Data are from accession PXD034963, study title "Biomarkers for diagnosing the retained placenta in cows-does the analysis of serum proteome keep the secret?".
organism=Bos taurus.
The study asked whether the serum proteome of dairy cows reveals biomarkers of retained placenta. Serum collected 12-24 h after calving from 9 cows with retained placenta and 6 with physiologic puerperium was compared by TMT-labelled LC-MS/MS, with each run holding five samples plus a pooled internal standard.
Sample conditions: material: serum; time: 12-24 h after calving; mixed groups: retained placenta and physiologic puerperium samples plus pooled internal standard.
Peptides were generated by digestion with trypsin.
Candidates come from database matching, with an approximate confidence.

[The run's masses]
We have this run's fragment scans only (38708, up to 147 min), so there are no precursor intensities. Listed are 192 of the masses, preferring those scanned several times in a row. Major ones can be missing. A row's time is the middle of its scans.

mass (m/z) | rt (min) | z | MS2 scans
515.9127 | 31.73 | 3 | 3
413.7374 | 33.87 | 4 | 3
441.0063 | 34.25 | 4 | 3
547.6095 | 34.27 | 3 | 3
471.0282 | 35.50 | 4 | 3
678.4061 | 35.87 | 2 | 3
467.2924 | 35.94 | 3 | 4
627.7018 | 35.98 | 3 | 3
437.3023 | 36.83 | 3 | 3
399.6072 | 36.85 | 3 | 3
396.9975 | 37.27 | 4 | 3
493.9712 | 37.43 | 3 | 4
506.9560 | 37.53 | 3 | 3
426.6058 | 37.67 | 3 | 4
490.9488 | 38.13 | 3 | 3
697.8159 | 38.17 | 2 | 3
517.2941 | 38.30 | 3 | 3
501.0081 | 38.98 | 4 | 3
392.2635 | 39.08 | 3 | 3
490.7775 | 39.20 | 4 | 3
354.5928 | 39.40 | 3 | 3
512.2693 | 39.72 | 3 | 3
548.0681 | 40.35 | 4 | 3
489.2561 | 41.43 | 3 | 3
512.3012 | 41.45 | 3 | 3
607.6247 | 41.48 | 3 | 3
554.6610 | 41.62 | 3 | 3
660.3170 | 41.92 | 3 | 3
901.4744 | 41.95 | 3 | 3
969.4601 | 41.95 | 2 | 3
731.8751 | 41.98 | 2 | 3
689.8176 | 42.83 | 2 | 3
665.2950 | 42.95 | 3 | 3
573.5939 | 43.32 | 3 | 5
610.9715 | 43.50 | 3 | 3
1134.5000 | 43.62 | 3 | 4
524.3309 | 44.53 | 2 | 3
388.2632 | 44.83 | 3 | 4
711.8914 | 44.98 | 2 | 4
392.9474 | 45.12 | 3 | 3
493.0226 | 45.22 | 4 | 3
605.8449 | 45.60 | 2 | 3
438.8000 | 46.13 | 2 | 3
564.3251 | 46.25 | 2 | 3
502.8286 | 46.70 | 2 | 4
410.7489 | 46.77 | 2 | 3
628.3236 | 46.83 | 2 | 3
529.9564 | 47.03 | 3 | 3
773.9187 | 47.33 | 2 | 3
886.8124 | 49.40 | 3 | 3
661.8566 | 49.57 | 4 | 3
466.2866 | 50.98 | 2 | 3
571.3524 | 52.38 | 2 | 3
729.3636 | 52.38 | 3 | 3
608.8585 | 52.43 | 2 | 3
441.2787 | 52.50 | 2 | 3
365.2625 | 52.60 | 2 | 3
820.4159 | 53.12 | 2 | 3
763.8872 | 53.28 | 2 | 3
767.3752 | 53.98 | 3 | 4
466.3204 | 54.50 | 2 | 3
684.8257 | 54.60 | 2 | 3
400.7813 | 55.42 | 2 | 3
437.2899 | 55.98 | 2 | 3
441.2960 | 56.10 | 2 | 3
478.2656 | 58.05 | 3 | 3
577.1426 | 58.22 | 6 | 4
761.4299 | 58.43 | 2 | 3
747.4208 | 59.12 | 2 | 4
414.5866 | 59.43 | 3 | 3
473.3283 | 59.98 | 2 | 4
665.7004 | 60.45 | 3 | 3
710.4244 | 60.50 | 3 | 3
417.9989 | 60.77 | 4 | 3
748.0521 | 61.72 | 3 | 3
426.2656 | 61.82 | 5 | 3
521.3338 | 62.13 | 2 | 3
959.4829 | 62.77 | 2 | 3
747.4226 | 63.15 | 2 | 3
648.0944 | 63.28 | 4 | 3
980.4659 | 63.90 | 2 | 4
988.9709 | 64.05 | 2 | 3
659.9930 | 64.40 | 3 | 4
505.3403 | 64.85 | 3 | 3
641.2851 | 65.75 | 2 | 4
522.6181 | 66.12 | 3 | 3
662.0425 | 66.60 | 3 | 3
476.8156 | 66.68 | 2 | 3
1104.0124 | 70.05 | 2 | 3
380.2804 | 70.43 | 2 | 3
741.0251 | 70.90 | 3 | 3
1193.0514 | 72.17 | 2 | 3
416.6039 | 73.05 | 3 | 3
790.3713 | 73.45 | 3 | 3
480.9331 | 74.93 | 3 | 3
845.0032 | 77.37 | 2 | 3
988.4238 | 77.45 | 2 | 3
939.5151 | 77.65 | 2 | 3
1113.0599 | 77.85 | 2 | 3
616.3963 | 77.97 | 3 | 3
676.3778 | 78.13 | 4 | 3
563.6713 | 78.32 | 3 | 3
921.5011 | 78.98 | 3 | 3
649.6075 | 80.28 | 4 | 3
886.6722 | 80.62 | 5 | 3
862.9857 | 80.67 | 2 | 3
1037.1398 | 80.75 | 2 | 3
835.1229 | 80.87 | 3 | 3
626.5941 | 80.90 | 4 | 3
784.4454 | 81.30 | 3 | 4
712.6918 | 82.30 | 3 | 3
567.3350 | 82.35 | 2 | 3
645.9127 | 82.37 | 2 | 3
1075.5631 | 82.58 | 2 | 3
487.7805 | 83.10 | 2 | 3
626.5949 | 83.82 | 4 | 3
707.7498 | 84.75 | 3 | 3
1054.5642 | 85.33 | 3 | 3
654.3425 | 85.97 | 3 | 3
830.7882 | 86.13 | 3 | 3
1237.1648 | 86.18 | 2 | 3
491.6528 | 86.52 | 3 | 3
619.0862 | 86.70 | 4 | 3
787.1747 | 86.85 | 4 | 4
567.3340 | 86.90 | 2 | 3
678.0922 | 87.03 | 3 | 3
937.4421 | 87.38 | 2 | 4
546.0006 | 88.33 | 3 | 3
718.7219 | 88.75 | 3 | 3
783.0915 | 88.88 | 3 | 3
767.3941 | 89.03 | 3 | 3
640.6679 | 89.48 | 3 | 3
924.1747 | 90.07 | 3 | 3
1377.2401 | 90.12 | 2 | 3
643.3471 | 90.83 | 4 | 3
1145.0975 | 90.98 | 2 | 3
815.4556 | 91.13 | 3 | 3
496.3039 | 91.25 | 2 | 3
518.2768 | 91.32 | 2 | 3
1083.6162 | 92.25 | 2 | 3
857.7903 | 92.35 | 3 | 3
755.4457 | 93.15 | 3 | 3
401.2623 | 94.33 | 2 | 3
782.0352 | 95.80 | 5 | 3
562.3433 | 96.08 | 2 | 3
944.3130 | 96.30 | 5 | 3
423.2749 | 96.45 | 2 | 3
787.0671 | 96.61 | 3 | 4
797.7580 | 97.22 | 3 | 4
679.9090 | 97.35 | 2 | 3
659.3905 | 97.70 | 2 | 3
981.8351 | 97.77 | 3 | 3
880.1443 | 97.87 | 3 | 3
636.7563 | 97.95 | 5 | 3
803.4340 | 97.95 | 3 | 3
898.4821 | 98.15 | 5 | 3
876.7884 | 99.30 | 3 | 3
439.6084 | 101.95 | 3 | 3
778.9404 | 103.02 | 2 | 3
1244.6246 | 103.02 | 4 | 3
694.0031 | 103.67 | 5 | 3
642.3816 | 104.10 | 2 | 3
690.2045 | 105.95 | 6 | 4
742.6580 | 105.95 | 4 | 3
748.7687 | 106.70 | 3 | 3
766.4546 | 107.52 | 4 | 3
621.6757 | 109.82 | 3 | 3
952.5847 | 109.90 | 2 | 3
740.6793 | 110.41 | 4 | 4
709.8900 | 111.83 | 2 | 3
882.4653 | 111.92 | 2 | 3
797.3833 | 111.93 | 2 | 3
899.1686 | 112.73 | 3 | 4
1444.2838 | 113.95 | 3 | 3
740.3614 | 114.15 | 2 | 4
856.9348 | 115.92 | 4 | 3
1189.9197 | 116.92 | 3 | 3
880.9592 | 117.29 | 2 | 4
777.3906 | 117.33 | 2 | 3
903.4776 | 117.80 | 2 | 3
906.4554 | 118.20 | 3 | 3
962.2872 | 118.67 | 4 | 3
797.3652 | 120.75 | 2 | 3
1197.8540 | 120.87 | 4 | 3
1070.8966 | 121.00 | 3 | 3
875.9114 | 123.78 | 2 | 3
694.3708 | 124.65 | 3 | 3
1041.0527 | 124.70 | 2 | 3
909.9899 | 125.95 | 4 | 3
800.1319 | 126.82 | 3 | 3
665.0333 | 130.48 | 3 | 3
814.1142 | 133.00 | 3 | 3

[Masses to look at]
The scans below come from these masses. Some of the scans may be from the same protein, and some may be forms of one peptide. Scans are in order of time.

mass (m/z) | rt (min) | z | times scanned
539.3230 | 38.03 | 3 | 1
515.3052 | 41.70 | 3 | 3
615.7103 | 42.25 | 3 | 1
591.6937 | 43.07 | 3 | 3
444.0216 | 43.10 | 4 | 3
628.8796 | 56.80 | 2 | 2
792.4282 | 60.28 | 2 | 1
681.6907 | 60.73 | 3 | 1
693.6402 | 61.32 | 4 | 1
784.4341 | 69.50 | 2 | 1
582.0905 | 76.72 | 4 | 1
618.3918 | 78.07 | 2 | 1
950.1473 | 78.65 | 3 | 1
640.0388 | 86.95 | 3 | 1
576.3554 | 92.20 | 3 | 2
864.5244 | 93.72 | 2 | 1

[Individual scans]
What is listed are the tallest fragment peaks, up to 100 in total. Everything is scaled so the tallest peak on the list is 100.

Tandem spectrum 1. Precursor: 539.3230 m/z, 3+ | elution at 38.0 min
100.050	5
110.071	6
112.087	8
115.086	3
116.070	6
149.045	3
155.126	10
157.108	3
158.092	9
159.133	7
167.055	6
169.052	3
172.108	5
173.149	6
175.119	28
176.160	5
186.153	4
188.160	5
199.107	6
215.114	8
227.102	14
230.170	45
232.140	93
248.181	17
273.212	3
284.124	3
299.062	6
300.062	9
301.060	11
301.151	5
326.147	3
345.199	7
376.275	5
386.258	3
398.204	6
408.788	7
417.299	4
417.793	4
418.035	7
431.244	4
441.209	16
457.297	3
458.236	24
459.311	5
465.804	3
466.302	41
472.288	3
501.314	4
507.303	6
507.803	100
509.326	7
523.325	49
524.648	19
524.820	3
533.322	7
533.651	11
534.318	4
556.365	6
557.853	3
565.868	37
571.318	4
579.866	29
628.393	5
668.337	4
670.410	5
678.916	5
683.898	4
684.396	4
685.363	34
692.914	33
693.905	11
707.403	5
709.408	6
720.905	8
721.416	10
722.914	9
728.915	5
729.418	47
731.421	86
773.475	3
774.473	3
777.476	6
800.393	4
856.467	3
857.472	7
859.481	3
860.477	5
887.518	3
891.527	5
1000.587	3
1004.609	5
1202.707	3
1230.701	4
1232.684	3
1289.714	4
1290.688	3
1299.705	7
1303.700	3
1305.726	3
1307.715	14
Candidate: TK[TMT6plex]K[TMT6plex]DNIPEGR
P(correct): 99%
Labelled peaks:
112.087: imm R-17
157.108: y1-18
158.092: y1-17
175.119: y1
215.114: y2-17
230.170: cleaved tag
232.140: y2
284.124: PEG internal
408.788: b3^2
441.209: y4-17
457.297: b4-18^2
458.236: y4
459.311: b2
466.302: b4^2
523.325: b5^2
533.322: precursor-18^3
533.651: precursor-17^3
571.318: y5
579.866: b6^2
628.393: b7^2
668.337: y6-17
684.396: b8-17^2
685.363: y6
692.914: b8^2
800.393: y7

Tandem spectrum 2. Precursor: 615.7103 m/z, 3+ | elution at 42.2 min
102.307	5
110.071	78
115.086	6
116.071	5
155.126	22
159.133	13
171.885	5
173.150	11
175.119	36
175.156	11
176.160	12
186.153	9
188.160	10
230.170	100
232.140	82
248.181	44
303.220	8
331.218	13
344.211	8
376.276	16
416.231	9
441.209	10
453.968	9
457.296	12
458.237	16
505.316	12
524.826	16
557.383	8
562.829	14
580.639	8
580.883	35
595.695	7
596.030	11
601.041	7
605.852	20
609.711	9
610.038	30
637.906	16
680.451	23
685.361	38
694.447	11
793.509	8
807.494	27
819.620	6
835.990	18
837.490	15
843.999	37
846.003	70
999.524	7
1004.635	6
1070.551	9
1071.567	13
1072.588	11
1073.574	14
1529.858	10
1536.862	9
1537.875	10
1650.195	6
Relative to scan 1, the neutral mass is about 229.16 Da heavier. Recurring here: that scan's y1, y2, y4 and y6. Shifted by that mass, divided by the ion's charge: scan 1's b4^2 to 580.883, b5^2 to 637.906, b6^2 to 694.447, b8^2 to 807.494.
Candidate: [TMT6plex]-TK[TMT6plex]K[TMT6plex]DNIPEGR
P(correct): 99%
Labelled peaks:
175.119: y1
230.170: cleaved tag
232.140: y2
303.220: a1
331.218: b1
441.209: y4-17
458.237: y4
580.883: b4^2
609.711: precursor-18^3
610.038: precursor-17^3
637.906: b5^2
685.361: y6
694.447: b6^2
807.494: b8^2

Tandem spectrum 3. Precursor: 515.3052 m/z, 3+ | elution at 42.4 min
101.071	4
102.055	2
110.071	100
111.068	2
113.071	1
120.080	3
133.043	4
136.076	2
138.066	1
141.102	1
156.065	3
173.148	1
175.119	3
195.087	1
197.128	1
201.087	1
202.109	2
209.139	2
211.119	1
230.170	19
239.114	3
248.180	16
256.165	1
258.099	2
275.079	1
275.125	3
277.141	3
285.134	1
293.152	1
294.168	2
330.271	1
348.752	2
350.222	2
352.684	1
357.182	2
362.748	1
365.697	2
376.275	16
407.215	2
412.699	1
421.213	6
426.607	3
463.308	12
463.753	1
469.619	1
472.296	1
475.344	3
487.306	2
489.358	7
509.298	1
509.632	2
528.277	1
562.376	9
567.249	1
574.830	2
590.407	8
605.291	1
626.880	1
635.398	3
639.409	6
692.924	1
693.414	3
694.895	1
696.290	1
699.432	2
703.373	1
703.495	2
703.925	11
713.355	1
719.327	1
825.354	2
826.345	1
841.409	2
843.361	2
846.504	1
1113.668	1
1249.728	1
Candidate: HHRPGQQITLK[TMT6plex]
P(correct): 99%
Labelled peaks:
101.071: imm Q
110.071: imm H
138.066: b2^2
230.170: cleaved tag
275.125: b2
293.152: b5^2
294.168: HR internal
357.182: b6^2
376.275: y1
412.699: b7-17^2
421.213: b7^2
469.619: y10^3
489.358: y2
509.298: precursor-18^3
509.632: precursor-17^3
528.277: b4
590.407: y3
626.880: y9-17^2
635.398: y9^2
703.495: y4
703.925: y10^2
713.355: b6
841.409: b7

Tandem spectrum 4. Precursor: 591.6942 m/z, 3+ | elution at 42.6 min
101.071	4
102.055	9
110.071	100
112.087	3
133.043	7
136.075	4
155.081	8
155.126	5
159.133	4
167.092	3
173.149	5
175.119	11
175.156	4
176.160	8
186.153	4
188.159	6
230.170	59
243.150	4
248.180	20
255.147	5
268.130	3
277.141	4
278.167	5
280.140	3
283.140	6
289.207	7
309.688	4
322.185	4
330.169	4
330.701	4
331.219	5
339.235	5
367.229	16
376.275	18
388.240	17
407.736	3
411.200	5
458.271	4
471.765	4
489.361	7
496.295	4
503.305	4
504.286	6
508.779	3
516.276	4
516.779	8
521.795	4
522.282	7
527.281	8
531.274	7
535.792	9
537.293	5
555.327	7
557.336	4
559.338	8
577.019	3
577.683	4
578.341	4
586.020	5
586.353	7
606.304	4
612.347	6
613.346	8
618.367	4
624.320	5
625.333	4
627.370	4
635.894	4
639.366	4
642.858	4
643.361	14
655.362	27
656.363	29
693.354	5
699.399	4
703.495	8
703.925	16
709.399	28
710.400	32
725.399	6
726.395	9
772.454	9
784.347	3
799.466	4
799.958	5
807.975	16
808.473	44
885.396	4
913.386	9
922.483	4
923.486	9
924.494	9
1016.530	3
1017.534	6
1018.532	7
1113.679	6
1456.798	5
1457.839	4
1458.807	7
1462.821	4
Compared with scan 3, this peptide measures about 229.17 Da heavier. Recurring here: that scan's y1, y2, y4 and y10^2. Shifted by that mass, divided by the ion's charge: that scan's b2 to 504.286, b5^2 to 407.736, b6^2 to 471.765, b7^2 to 535.792.
Candidate: [TMT6plex]-HHRPGQQITLK[TMT6plex]
P(correct): 99%
Labelled peaks:
101.071: imm Q
110.071: imm H
112.087: imm R-17
230.170: cleaved tag
283.140: PGQ internal
322.185: b3-17^2
330.701: b3^2
339.235: a1
367.229: b1
376.275: y1
407.736: b5^2
411.200: PGQQ internal
471.765: b6^2
489.361: y2
504.286: b2
527.281: b7-17^2
535.792: b7^2
557.336: y8^2
586.020: precursor-17^3
586.353: precursor-17^3 isotope
625.333: PGQQIT internal
642.858: b9^2
643.361: b3-17
699.399: b10^2
703.495: y4
703.925: y10^2
1113.679: y8

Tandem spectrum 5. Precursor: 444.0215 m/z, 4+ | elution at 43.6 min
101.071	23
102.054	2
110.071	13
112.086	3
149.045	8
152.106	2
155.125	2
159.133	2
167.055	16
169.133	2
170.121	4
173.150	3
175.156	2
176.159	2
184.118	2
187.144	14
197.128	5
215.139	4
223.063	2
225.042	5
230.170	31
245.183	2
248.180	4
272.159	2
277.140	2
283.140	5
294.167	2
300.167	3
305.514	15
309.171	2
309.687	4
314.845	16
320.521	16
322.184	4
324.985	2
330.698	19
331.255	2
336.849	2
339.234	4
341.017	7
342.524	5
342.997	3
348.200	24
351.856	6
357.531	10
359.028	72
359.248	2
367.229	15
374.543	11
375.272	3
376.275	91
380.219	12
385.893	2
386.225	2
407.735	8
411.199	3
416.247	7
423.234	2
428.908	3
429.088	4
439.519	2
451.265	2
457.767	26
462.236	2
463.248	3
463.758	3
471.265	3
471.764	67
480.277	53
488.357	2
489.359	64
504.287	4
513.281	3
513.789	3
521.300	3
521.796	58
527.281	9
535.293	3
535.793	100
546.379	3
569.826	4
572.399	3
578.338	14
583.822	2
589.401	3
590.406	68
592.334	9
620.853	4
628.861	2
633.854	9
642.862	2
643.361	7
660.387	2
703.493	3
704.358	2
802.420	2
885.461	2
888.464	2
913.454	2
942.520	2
Same neutral mass as scan 4, at another charge. Recurring here: scan 4's b3^2, b5^2, b6^2, b7^2, b9^2, y1, y2 and y4.
Candidate: [TMT6plex]-HHRPGQQITLK[TMT6plex]
P(correct): 99%
Labelled peaks:
101.071: imm Q
110.071: imm H
112.086: imm R-17
184.118: b1^2
187.144: IT-28 internal
197.128: IT-18 internal
215.139: IT internal
230.170: cleaved tag
245.183: y2^2
272.159: b5^3
283.140: PGQ internal
294.167: HR internal
314.845: b6^3
322.184: b3-17^2
330.698: b3^2
339.234: a1
357.531: b7^3
359.248: y1-17
367.229: b1
376.275: y1
407.735: b5^2
411.199: PGQQ internal
428.908: b9^3
439.519: precursor-18^4
463.248: b6-17^2
471.764: b6^2
489.359: y2
504.287: b2
527.281: b7-17^2
535.793: b7^2
572.399: y3-18
583.822: b8-17^2
590.406: y3
592.334: b8^2
633.854: b9-18^2
642.862: b9^2
643.361: b3-17
660.387: b3
703.493: y4
942.520: b6

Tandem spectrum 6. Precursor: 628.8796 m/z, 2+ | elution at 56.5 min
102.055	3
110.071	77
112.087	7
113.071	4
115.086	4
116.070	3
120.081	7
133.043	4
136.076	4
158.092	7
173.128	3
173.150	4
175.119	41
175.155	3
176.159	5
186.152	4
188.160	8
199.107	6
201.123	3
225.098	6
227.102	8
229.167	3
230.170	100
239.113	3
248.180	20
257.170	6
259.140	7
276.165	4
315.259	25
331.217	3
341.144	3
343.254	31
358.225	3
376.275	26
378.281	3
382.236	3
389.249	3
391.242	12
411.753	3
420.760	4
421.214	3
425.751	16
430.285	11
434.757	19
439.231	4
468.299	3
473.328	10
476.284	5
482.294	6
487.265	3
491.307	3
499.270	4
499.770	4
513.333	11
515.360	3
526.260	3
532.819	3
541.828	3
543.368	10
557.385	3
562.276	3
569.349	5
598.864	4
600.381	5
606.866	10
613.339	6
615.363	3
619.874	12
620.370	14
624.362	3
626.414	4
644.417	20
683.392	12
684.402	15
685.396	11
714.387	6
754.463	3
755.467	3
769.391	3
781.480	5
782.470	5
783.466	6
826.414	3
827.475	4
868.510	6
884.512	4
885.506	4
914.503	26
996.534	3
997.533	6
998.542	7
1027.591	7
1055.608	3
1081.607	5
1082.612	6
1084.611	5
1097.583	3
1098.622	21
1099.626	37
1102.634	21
Candidate: [TMT6plex]-ISLTHSLTR
P(correct): 99%
Labelled peaks:
110.071: imm H
112.087: imm R-17
158.092: y1-17
173.128: SL-28 internal
175.119: y1
201.123: SL internal
225.098: HS internal
230.170: cleaved tag
239.113: TH internal
259.140: y2-17
276.165: y2
315.259: a1
343.254: b1
382.236: b5-18^2
389.249: y3
391.242: b5^2
425.751: b6-18^2
430.285: b2
434.757: b6^2
439.231: SLTH internal
476.284: y4
482.294: b7-18^2
491.307: b7^2
532.819: b8-18^2
541.828: b8^2
543.368: b3
613.339: y5
619.874: precursor-18^2
620.370: precursor-17^2
626.414: b4-18
644.417: b4
714.387: y6
781.480: b5
827.475: y7
868.510: b6
914.503: y8

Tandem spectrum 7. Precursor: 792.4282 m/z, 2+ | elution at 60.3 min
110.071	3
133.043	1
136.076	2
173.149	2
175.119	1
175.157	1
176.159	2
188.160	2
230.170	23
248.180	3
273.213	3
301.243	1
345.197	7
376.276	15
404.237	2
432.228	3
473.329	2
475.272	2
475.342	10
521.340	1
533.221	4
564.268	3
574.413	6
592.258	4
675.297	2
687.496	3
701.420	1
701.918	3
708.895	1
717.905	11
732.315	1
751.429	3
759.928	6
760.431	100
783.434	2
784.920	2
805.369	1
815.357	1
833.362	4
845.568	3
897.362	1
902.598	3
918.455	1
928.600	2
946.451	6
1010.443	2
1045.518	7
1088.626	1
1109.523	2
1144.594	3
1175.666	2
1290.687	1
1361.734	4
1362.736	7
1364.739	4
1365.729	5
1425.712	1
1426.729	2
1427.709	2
Candidate: [TMT6plex]-DSC[Carbamidomethyl]M[Oxidation]GTLVVK[TMT6plex]
P(correct): 99%
Labelled peaks:
133.043: imm C(cam)
230.170: cleaved tag
345.197: b1
376.276: y1
404.237: a2
432.228: b2
475.342: y2
564.268: a3
574.413: y3
592.258: b3
675.297: b4-64
687.496: y4
732.315: b5-64
760.431: precursor-64^2
833.362: b6-64
845.568: y6
897.362: b6
928.600: y7-64
946.451: b7-64
1010.443: b7
1045.518: b8-64
1088.626: y8-64
1109.523: b8
1175.666: y9-64

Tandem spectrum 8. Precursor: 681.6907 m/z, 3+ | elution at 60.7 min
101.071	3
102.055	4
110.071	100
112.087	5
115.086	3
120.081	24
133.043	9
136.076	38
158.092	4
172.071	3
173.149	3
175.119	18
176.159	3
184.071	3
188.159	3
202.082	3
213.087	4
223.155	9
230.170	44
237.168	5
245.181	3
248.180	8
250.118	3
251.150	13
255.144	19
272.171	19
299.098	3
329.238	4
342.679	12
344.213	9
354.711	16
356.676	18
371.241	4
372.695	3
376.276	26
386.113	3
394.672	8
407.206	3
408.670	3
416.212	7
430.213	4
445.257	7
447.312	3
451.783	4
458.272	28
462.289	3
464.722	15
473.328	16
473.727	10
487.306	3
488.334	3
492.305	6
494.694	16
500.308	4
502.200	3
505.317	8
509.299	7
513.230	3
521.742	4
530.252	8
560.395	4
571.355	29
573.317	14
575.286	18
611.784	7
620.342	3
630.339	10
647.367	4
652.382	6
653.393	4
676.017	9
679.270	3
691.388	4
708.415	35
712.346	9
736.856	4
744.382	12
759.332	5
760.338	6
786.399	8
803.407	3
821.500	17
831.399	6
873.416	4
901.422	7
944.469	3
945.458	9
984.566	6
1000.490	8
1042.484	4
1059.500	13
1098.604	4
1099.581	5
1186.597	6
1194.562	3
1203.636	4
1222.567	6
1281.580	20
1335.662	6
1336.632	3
Candidate: [TMT6plex]-NTQGNSNNYLHLSVPR
P(correct): 99%
Labelled peaks:
101.071: imm Q
110.071: imm H
112.087: imm R-17
136.076: imm Y
158.092: y1-17
172.071: GN internal
175.119: y1
184.071: NS-18 internal
202.082: NS internal
223.155: LH-28 internal
230.170: cleaved tag
251.150: LH internal
255.144: y2-17
272.171: y2
344.213: b1
354.711: y6^2
371.241: y3
445.257: b2
458.272: y4
571.355: y5
573.317: b3
630.339: b4
676.017: precursor-17^3
691.388: y6-17
708.415: y6
736.856: b11^2
744.382: b5
821.500: y7
945.458: b7
984.566: y8
1042.484: b8-17
1059.500: b8
1098.604: y9
1194.562: a9
1222.567: b9

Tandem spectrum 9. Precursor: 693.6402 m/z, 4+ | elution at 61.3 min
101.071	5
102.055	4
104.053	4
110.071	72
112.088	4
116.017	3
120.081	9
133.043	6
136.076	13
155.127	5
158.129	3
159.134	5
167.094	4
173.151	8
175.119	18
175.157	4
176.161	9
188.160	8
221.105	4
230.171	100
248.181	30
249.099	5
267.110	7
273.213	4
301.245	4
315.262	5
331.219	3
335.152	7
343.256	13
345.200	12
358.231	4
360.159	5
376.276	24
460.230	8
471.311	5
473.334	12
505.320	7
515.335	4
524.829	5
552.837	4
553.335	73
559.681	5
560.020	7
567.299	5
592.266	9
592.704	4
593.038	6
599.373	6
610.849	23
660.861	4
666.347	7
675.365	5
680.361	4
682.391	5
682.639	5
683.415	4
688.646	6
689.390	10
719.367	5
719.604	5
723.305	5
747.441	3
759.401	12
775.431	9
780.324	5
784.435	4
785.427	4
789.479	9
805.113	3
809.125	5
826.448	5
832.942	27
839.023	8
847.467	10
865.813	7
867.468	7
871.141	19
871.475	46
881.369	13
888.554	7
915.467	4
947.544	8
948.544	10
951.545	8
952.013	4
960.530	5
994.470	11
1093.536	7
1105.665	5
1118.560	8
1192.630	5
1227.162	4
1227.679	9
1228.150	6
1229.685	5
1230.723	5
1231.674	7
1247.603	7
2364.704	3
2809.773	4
Candidate: [TMT6plex]-DSC[Carbamidomethyl]MGTLVVK[TMT6plex]N[Deamidated]GGK[TMT6plex]EEK[TMT6plex] via the M+2 peak
P(correct): 90%
Labelled peaks:
102.055: imm E
104.053: imm M
133.043: imm C(cam)
230.171: cleaved tag
331.219: y4^3
345.200: b1
376.276: y1
505.320: y2
524.829: y5^2
553.335: y6^2
559.681: y9^3
560.020: y9^3 isotope
592.266: b3
592.704: y10^3
593.038: y10^3 isotope
610.849: y7^2
688.646: precursor-18^4
723.305: b4
775.431: b10^2
780.324: b5
789.479: y8^2
809.125: y16^3
832.942: b11^2
839.023: y9^2
881.369: b6
888.554: y10^2
994.470: b7
1093.536: b8
1105.665: y6

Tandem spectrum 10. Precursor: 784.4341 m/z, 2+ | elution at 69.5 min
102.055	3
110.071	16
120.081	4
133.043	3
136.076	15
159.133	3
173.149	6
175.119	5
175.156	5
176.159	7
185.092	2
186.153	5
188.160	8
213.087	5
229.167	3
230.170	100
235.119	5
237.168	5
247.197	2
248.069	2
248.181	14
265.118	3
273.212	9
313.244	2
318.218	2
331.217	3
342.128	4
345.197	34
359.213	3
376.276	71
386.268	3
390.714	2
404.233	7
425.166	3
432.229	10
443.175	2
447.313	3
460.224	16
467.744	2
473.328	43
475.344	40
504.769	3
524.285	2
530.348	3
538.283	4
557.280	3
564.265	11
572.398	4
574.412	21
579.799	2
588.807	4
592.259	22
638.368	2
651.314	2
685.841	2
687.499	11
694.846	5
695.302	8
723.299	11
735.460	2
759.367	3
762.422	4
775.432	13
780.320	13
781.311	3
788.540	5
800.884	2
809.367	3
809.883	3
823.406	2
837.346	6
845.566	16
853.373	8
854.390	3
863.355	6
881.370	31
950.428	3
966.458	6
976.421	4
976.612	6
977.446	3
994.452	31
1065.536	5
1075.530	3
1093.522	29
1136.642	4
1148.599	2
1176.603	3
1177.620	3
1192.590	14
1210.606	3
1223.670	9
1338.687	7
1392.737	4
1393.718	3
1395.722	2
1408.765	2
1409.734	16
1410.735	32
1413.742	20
Against scan 7, this peptide measures about 15.99 Da lighter. The peaks in common include that scan's b1, b2, b3, y1, y2, y3, y4 and y6. Shifted by that mass: that scan's b6 to 881.370, b7 to 994.452, b8 to 1093.522.
Candidate: [TMT6plex]-DSC[Carbamidomethyl]MGTLVVK[TMT6plex]
P(correct): 99%
Labelled peaks:
133.043: imm C(cam)
230.170: cleaved tag
248.069: SC[Carbamidomethyl] internal
345.197: b1
376.276: y1
404.233: a2
432.229: b2
475.344: y2
564.265: a3
574.412: y3
592.259: b3
687.499: y4
695.302: a4
723.299: b4
775.432: precursor-18^2
780.320: b5
788.540: y5
845.566: y6
853.373: a6
863.355: b6-18
881.370: b6
966.458: a7
976.612: y7
994.452: b7
1093.522: b8
1136.642: y8
1192.590: b9
1223.670: y9

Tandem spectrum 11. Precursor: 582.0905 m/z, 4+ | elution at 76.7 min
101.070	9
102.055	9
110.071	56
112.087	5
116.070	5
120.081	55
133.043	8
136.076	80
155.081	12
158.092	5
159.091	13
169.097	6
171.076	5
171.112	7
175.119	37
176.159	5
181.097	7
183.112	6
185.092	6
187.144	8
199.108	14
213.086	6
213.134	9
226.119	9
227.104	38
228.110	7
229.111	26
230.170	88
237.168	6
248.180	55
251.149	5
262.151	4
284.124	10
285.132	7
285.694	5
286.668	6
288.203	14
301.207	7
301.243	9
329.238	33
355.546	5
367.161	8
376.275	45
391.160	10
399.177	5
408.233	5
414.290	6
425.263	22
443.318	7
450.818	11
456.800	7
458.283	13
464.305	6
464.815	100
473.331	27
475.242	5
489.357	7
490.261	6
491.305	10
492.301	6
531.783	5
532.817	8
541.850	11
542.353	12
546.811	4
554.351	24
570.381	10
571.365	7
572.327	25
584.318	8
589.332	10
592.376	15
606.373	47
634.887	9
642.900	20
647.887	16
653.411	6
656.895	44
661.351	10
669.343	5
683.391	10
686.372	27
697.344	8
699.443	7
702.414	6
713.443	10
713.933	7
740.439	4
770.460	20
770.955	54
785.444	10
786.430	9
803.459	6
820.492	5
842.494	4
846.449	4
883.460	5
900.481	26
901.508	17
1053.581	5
Candidate: [TMT6plex]-VELK[TMT6plex]PGETLN[Deamidated]VNFHLR
P(correct): 90%
Alternatives: [TMT6plex]-VELK[TMT6plex]PGETLNVNFHLR via the M+1 peak, probability 5%
Either deamidation, or the instrument picked a heavier isotope.
Labelled peaks for the first candidate:
102.055: imm E
110.071: imm H
112.087: imm R-17
120.081: imm F
155.081: PG internal
158.092: y1-17
175.119: y1
213.134: y3^2
230.170: cleaved tag
251.149: HL internal
284.124: PGE internal
285.132: FH internal
286.668: y4^2
288.203: y2
301.243: a1
329.238: b1
399.177: NFH internal
408.233: y3-17
425.263: y3
458.283: b2
464.815: b4^2
541.850: b6^2
542.353: b6^2 isotope
571.365: b3
572.327: y4
606.373: b7^2
647.887: b8-18^2
656.895: b8^2
669.343: y5-17
686.372: y5
713.443: b9^2
770.955: b10^2
785.444: y6
820.492: b11^2
900.481: y7

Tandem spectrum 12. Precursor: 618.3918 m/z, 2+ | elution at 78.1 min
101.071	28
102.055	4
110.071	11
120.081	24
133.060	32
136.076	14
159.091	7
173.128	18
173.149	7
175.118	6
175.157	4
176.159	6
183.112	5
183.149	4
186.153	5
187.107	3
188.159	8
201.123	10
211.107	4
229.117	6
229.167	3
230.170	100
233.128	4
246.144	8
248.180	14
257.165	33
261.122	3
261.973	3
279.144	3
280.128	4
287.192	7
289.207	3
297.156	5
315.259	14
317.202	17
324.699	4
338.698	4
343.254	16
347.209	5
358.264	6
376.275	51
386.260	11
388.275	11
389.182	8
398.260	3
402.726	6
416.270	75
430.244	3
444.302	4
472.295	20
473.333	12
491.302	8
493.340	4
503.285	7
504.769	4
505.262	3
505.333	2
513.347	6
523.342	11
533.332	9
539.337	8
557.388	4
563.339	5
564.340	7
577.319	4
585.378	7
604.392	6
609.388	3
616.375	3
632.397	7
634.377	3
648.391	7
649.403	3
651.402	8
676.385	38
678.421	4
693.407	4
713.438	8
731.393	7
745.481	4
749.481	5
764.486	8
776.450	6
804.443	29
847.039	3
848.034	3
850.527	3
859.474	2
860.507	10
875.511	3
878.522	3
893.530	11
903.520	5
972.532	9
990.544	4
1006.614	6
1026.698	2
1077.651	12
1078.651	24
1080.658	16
Candidate: [TMT6plex]-GVFVLN[Deamidated]K[TMT6plex]
P(correct): 70%
Labelled peaks:
120.081: imm F
230.170: cleaved tag
287.192: b1
358.264: a2
376.275: y1
386.260: b2
491.302: y2
505.333: a3
533.332: b3
604.392: y3
609.388: precursor-18^2
632.397: b4
745.481: b5
850.527: y5
860.507: b6

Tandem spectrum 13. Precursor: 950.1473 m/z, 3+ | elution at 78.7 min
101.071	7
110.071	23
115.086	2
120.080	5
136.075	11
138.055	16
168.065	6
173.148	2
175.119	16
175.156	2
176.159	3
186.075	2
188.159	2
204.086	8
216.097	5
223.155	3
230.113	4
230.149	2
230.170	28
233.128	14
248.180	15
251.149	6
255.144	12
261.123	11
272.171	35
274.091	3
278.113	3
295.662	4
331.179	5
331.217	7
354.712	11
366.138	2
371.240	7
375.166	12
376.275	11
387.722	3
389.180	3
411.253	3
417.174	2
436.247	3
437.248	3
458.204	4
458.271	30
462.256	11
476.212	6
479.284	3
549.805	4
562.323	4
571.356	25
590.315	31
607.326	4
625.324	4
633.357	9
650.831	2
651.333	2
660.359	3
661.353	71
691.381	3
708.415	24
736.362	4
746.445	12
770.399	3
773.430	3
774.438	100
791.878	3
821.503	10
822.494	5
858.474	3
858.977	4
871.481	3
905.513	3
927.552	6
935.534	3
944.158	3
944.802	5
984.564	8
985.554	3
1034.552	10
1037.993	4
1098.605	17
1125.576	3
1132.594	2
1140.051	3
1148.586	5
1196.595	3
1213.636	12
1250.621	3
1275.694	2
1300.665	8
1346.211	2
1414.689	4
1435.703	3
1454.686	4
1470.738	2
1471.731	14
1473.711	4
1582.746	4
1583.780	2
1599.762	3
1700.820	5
Against scan 8, the neutral mass is about 805.37 Da heavier. Shared peaks include scan 8's y3, y4, y5, y6, y6^2, y7, y8 and y9.
Candidate: [TMT6plex]-TMQALPYNTQGNSN[Deamidated]NYLHLSVPR
P(correct): 99%
Labelled peaks:
101.071: imm Q
110.071: imm H
136.075: imm Y
175.119: y1
216.097: NT internal
223.155: LH-28 internal
230.113: TQ internal
230.170: cleaved tag
233.128: PY-28 internal
251.149: LH internal
255.144: y2-17
261.123: PY internal
272.171: y2
278.113: YN internal
331.217: b1
354.712: y6^2
371.240: y3
375.166: PYN internal
411.253: y7^2
437.248: HLSV internal
458.271: y4
462.256: b2
476.212: PYNT internal
549.805: y9^2
562.323: a3
571.356: y5
590.315: b3
607.326: y10^2
633.357: a4
650.831: y11^2
651.333: y11^2 isotope
661.353: b4
691.381: y6-17
708.415: y6
736.362: y13^2
746.445: a5
774.438: b5
791.878: y14-17^2
821.503: y7
871.481: b6
984.564: y8
1034.552: b7
1037.993: y18^2
1098.605: y9
1148.586: b8
1196.595: y10-17
1213.636: y10
1250.621: y22-18^2
1300.665: y11
1414.689: y12
1454.686: y13-17
1471.731: y13
1582.746: y14-17
1599.762: y14
1700.820: y15

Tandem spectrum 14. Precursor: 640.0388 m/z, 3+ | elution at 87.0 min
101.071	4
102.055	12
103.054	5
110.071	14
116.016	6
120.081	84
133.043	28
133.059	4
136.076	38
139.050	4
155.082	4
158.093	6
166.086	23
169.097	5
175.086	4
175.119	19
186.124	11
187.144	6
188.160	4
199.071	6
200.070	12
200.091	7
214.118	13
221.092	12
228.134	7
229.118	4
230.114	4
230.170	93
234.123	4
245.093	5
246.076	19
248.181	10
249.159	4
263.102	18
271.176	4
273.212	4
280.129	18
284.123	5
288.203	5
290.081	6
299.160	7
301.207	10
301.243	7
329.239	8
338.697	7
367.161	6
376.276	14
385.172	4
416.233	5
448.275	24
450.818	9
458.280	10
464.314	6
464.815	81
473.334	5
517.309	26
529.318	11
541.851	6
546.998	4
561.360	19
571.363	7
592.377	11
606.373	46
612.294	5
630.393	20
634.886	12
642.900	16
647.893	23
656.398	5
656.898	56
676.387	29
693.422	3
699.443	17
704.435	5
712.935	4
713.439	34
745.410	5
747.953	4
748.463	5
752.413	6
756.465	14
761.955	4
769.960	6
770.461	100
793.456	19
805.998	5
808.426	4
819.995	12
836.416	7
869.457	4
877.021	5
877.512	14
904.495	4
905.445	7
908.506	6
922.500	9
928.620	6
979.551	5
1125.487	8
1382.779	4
Relative to scan 11, the neutral mass is about 407.24 Da lighter. Recurring here: scan 11's b1, b2, b3, b4^2, b6^2, b7^2, b8^2 and b9^2.
Candidate: [TMT6plex]-VELK[TMT6plex]PGETLNVNF
P(correct): 99%
Labelled peaks:
102.055: imm E
120.081: imm F
155.082: PG internal
166.086: y1
186.124: NV-28 internal
214.118: NV internal
228.134: LN internal
230.170: cleaved tag
263.102: y2-17
280.129: y2
284.123: PGE internal
301.243: a1
329.239: b1
385.172: PGET internal
458.280: b2
464.815: b4^2
541.851: b6^2
571.363: b3
606.373: b7^2
612.294: PGETLN internal
647.893: b8-18^2
656.898: b8^2
704.435: b9-18^2
713.439: b9^2
761.955: b10-17^2
770.461: b10^2
819.995: b11^2
836.416: y7
877.021: b12^2
928.620: b4

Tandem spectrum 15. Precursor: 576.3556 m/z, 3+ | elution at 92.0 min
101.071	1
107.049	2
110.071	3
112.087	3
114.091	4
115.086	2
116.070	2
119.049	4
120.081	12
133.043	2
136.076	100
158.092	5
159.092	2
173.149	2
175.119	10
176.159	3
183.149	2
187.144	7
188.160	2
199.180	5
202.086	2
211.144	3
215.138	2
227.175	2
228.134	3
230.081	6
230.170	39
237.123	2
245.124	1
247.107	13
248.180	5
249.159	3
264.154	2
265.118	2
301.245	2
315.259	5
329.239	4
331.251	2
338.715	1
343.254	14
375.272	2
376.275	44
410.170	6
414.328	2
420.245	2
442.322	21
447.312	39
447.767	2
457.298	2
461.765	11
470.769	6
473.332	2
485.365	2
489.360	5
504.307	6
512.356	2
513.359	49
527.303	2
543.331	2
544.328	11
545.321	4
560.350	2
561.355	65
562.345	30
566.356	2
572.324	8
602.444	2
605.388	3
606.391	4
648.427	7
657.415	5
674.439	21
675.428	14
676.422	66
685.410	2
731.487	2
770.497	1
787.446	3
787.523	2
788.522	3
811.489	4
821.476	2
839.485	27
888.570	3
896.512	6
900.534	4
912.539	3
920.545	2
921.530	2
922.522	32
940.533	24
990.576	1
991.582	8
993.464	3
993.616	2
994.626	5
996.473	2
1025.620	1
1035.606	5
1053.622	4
Candidate: [TMT6plex]-LVAYYTLINAK[TMT6plex]
P(correct): 99%
Labelled peaks:
136.076: imm Y
187.144: TL-28 internal
199.180: LI-28 internal
215.138: TL internal
227.175: LI internal
228.134: IN internal
230.170: cleaved tag
237.123: YT-28 internal
247.107: YT-18 internal
265.118: YT internal
315.259: a1
343.254: b1
376.275: y1
414.328: a2
442.322: b2
447.312: y2
485.365: a3
513.359: b3
544.328: y3-17
561.355: y3
648.427: a4
657.415: y4-17
674.439: y4
676.422: b4
770.497: y5-17
787.523: y5
811.489: a5
821.476: b5-18
839.485: b5
888.570: y6
912.539: a6
922.522: b6-18
940.533: b6
1025.620: a7
1035.606: b7-18
1053.622: b7

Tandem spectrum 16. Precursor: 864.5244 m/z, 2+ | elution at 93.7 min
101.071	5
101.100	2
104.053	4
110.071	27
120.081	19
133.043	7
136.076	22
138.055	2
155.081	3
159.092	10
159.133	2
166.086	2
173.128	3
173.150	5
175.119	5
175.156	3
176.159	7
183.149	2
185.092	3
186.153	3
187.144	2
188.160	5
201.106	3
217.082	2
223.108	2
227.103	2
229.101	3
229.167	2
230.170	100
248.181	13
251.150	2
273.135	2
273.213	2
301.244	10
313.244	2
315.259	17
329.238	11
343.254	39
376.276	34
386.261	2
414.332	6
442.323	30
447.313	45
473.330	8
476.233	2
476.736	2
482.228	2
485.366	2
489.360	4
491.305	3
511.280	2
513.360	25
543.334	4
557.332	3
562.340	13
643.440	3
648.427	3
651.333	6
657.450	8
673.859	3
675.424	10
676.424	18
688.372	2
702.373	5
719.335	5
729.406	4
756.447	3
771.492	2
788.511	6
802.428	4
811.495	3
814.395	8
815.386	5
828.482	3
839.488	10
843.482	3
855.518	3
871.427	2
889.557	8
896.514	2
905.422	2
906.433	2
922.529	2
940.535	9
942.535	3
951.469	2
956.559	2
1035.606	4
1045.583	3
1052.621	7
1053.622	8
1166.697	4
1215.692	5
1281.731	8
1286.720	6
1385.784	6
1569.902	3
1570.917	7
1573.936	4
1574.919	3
Compared with scan 15, this peptide measures about 0.99 Da heavier. Recurring here: scan 15's b2, b3, b4, b5, b6, b7, y1 and y2. Moved by the same mass: scan 15's y3 to 562.340, y4 to 675.424, y5 to 788.511, y6 to 889.557.
Candidate: [TMT6plex]-LVAYYTLIN[Deamidated]AK[TMT6plex]
P(correct): 99%
Labelled peaks:
136.076: imm Y
230.170: cleaved tag
315.259: a1
343.254: b1
376.276: y1
414.332: a2
442.323: b2
447.313: y2
485.366: a3
513.360: b3
562.340: y3
648.427: a4
675.424: y4
676.424: b4
788.511: y5
811.495: a5
839.488: b5
855.518: precursor-18^2
889.557: y6
922.529: b6-18
940.535: b6
1035.606: b7-18
1052.621: y7
1053.622: b7
1166.697: b8
1215.692: y8
1281.731: b9
1286.720: y9
1385.784: y10

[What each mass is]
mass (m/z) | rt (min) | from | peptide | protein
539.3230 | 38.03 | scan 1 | TK[TMT6plex]K[TMT6plex]DNIPEGR | C3
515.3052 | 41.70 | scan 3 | HHRPGQQITLK[TMT6plex] | C3
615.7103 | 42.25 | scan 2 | [TMT6plex]-TK[TMT6plex]K[TMT6plex]DNIPEGR | C3
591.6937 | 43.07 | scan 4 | [TMT6plex]-HHRPGQQITLK[TMT6plex] | C3
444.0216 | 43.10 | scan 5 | [TMT6plex]-HHRPGQQITLK[TMT6plex] | C3
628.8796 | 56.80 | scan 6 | [TMT6plex]-ISLTHSLTR | C3
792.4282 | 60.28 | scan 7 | [TMT6plex]-DSC[Carbamidomethyl]M[Oxidation]GTLVVK[TMT6plex] | C3
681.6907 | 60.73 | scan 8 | [TMT6plex]-NTQGNSNNYLHLSVPR | C3
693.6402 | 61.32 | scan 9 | [TMT6plex]-DSC[Carbamidomethyl]MGTLVVK[TMT6plex]N[Deamidated]GGK[TMT6plex]EEK[TMT6plex] via the M+2 peak | C3
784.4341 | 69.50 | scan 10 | [TMT6plex]-DSC[Carbamidomethyl]MGTLVVK[TMT6plex] | C3
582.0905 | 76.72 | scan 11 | [TMT6plex]-VELK[TMT6plex]PGETLN[Deamidated]VNFHLR | C3
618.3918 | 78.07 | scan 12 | [TMT6plex]-GVFVLN[Deamidated]K[TMT6plex] (uncertain) | C3, if the peptide is right
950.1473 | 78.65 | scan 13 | [TMT6plex]-TMQALPYNTQGNSN[Deamidated]NYLHLSVPR | C3
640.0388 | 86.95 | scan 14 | [TMT6plex]-VELK[TMT6plex]PGETLNVNF | C3
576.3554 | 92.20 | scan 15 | [TMT6plex]-LVAYYTLINAK[TMT6plex] | C3
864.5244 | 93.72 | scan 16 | [TMT6plex]-LVAYYTLIN[Deamidated]AK[TMT6plex] | C3

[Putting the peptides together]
- Scans 1, 2, 3, 4, 5, 6, 7, 8, 9, 10, 11, 13, 14, 15 and 16: 10 peptides of Complement C3 (C3, Q2UVX4). These scans cover residues 281-289, 424-433, 438-476, 529-539 and 555-582 of its 1661 residues. Scan 12 may belong here too.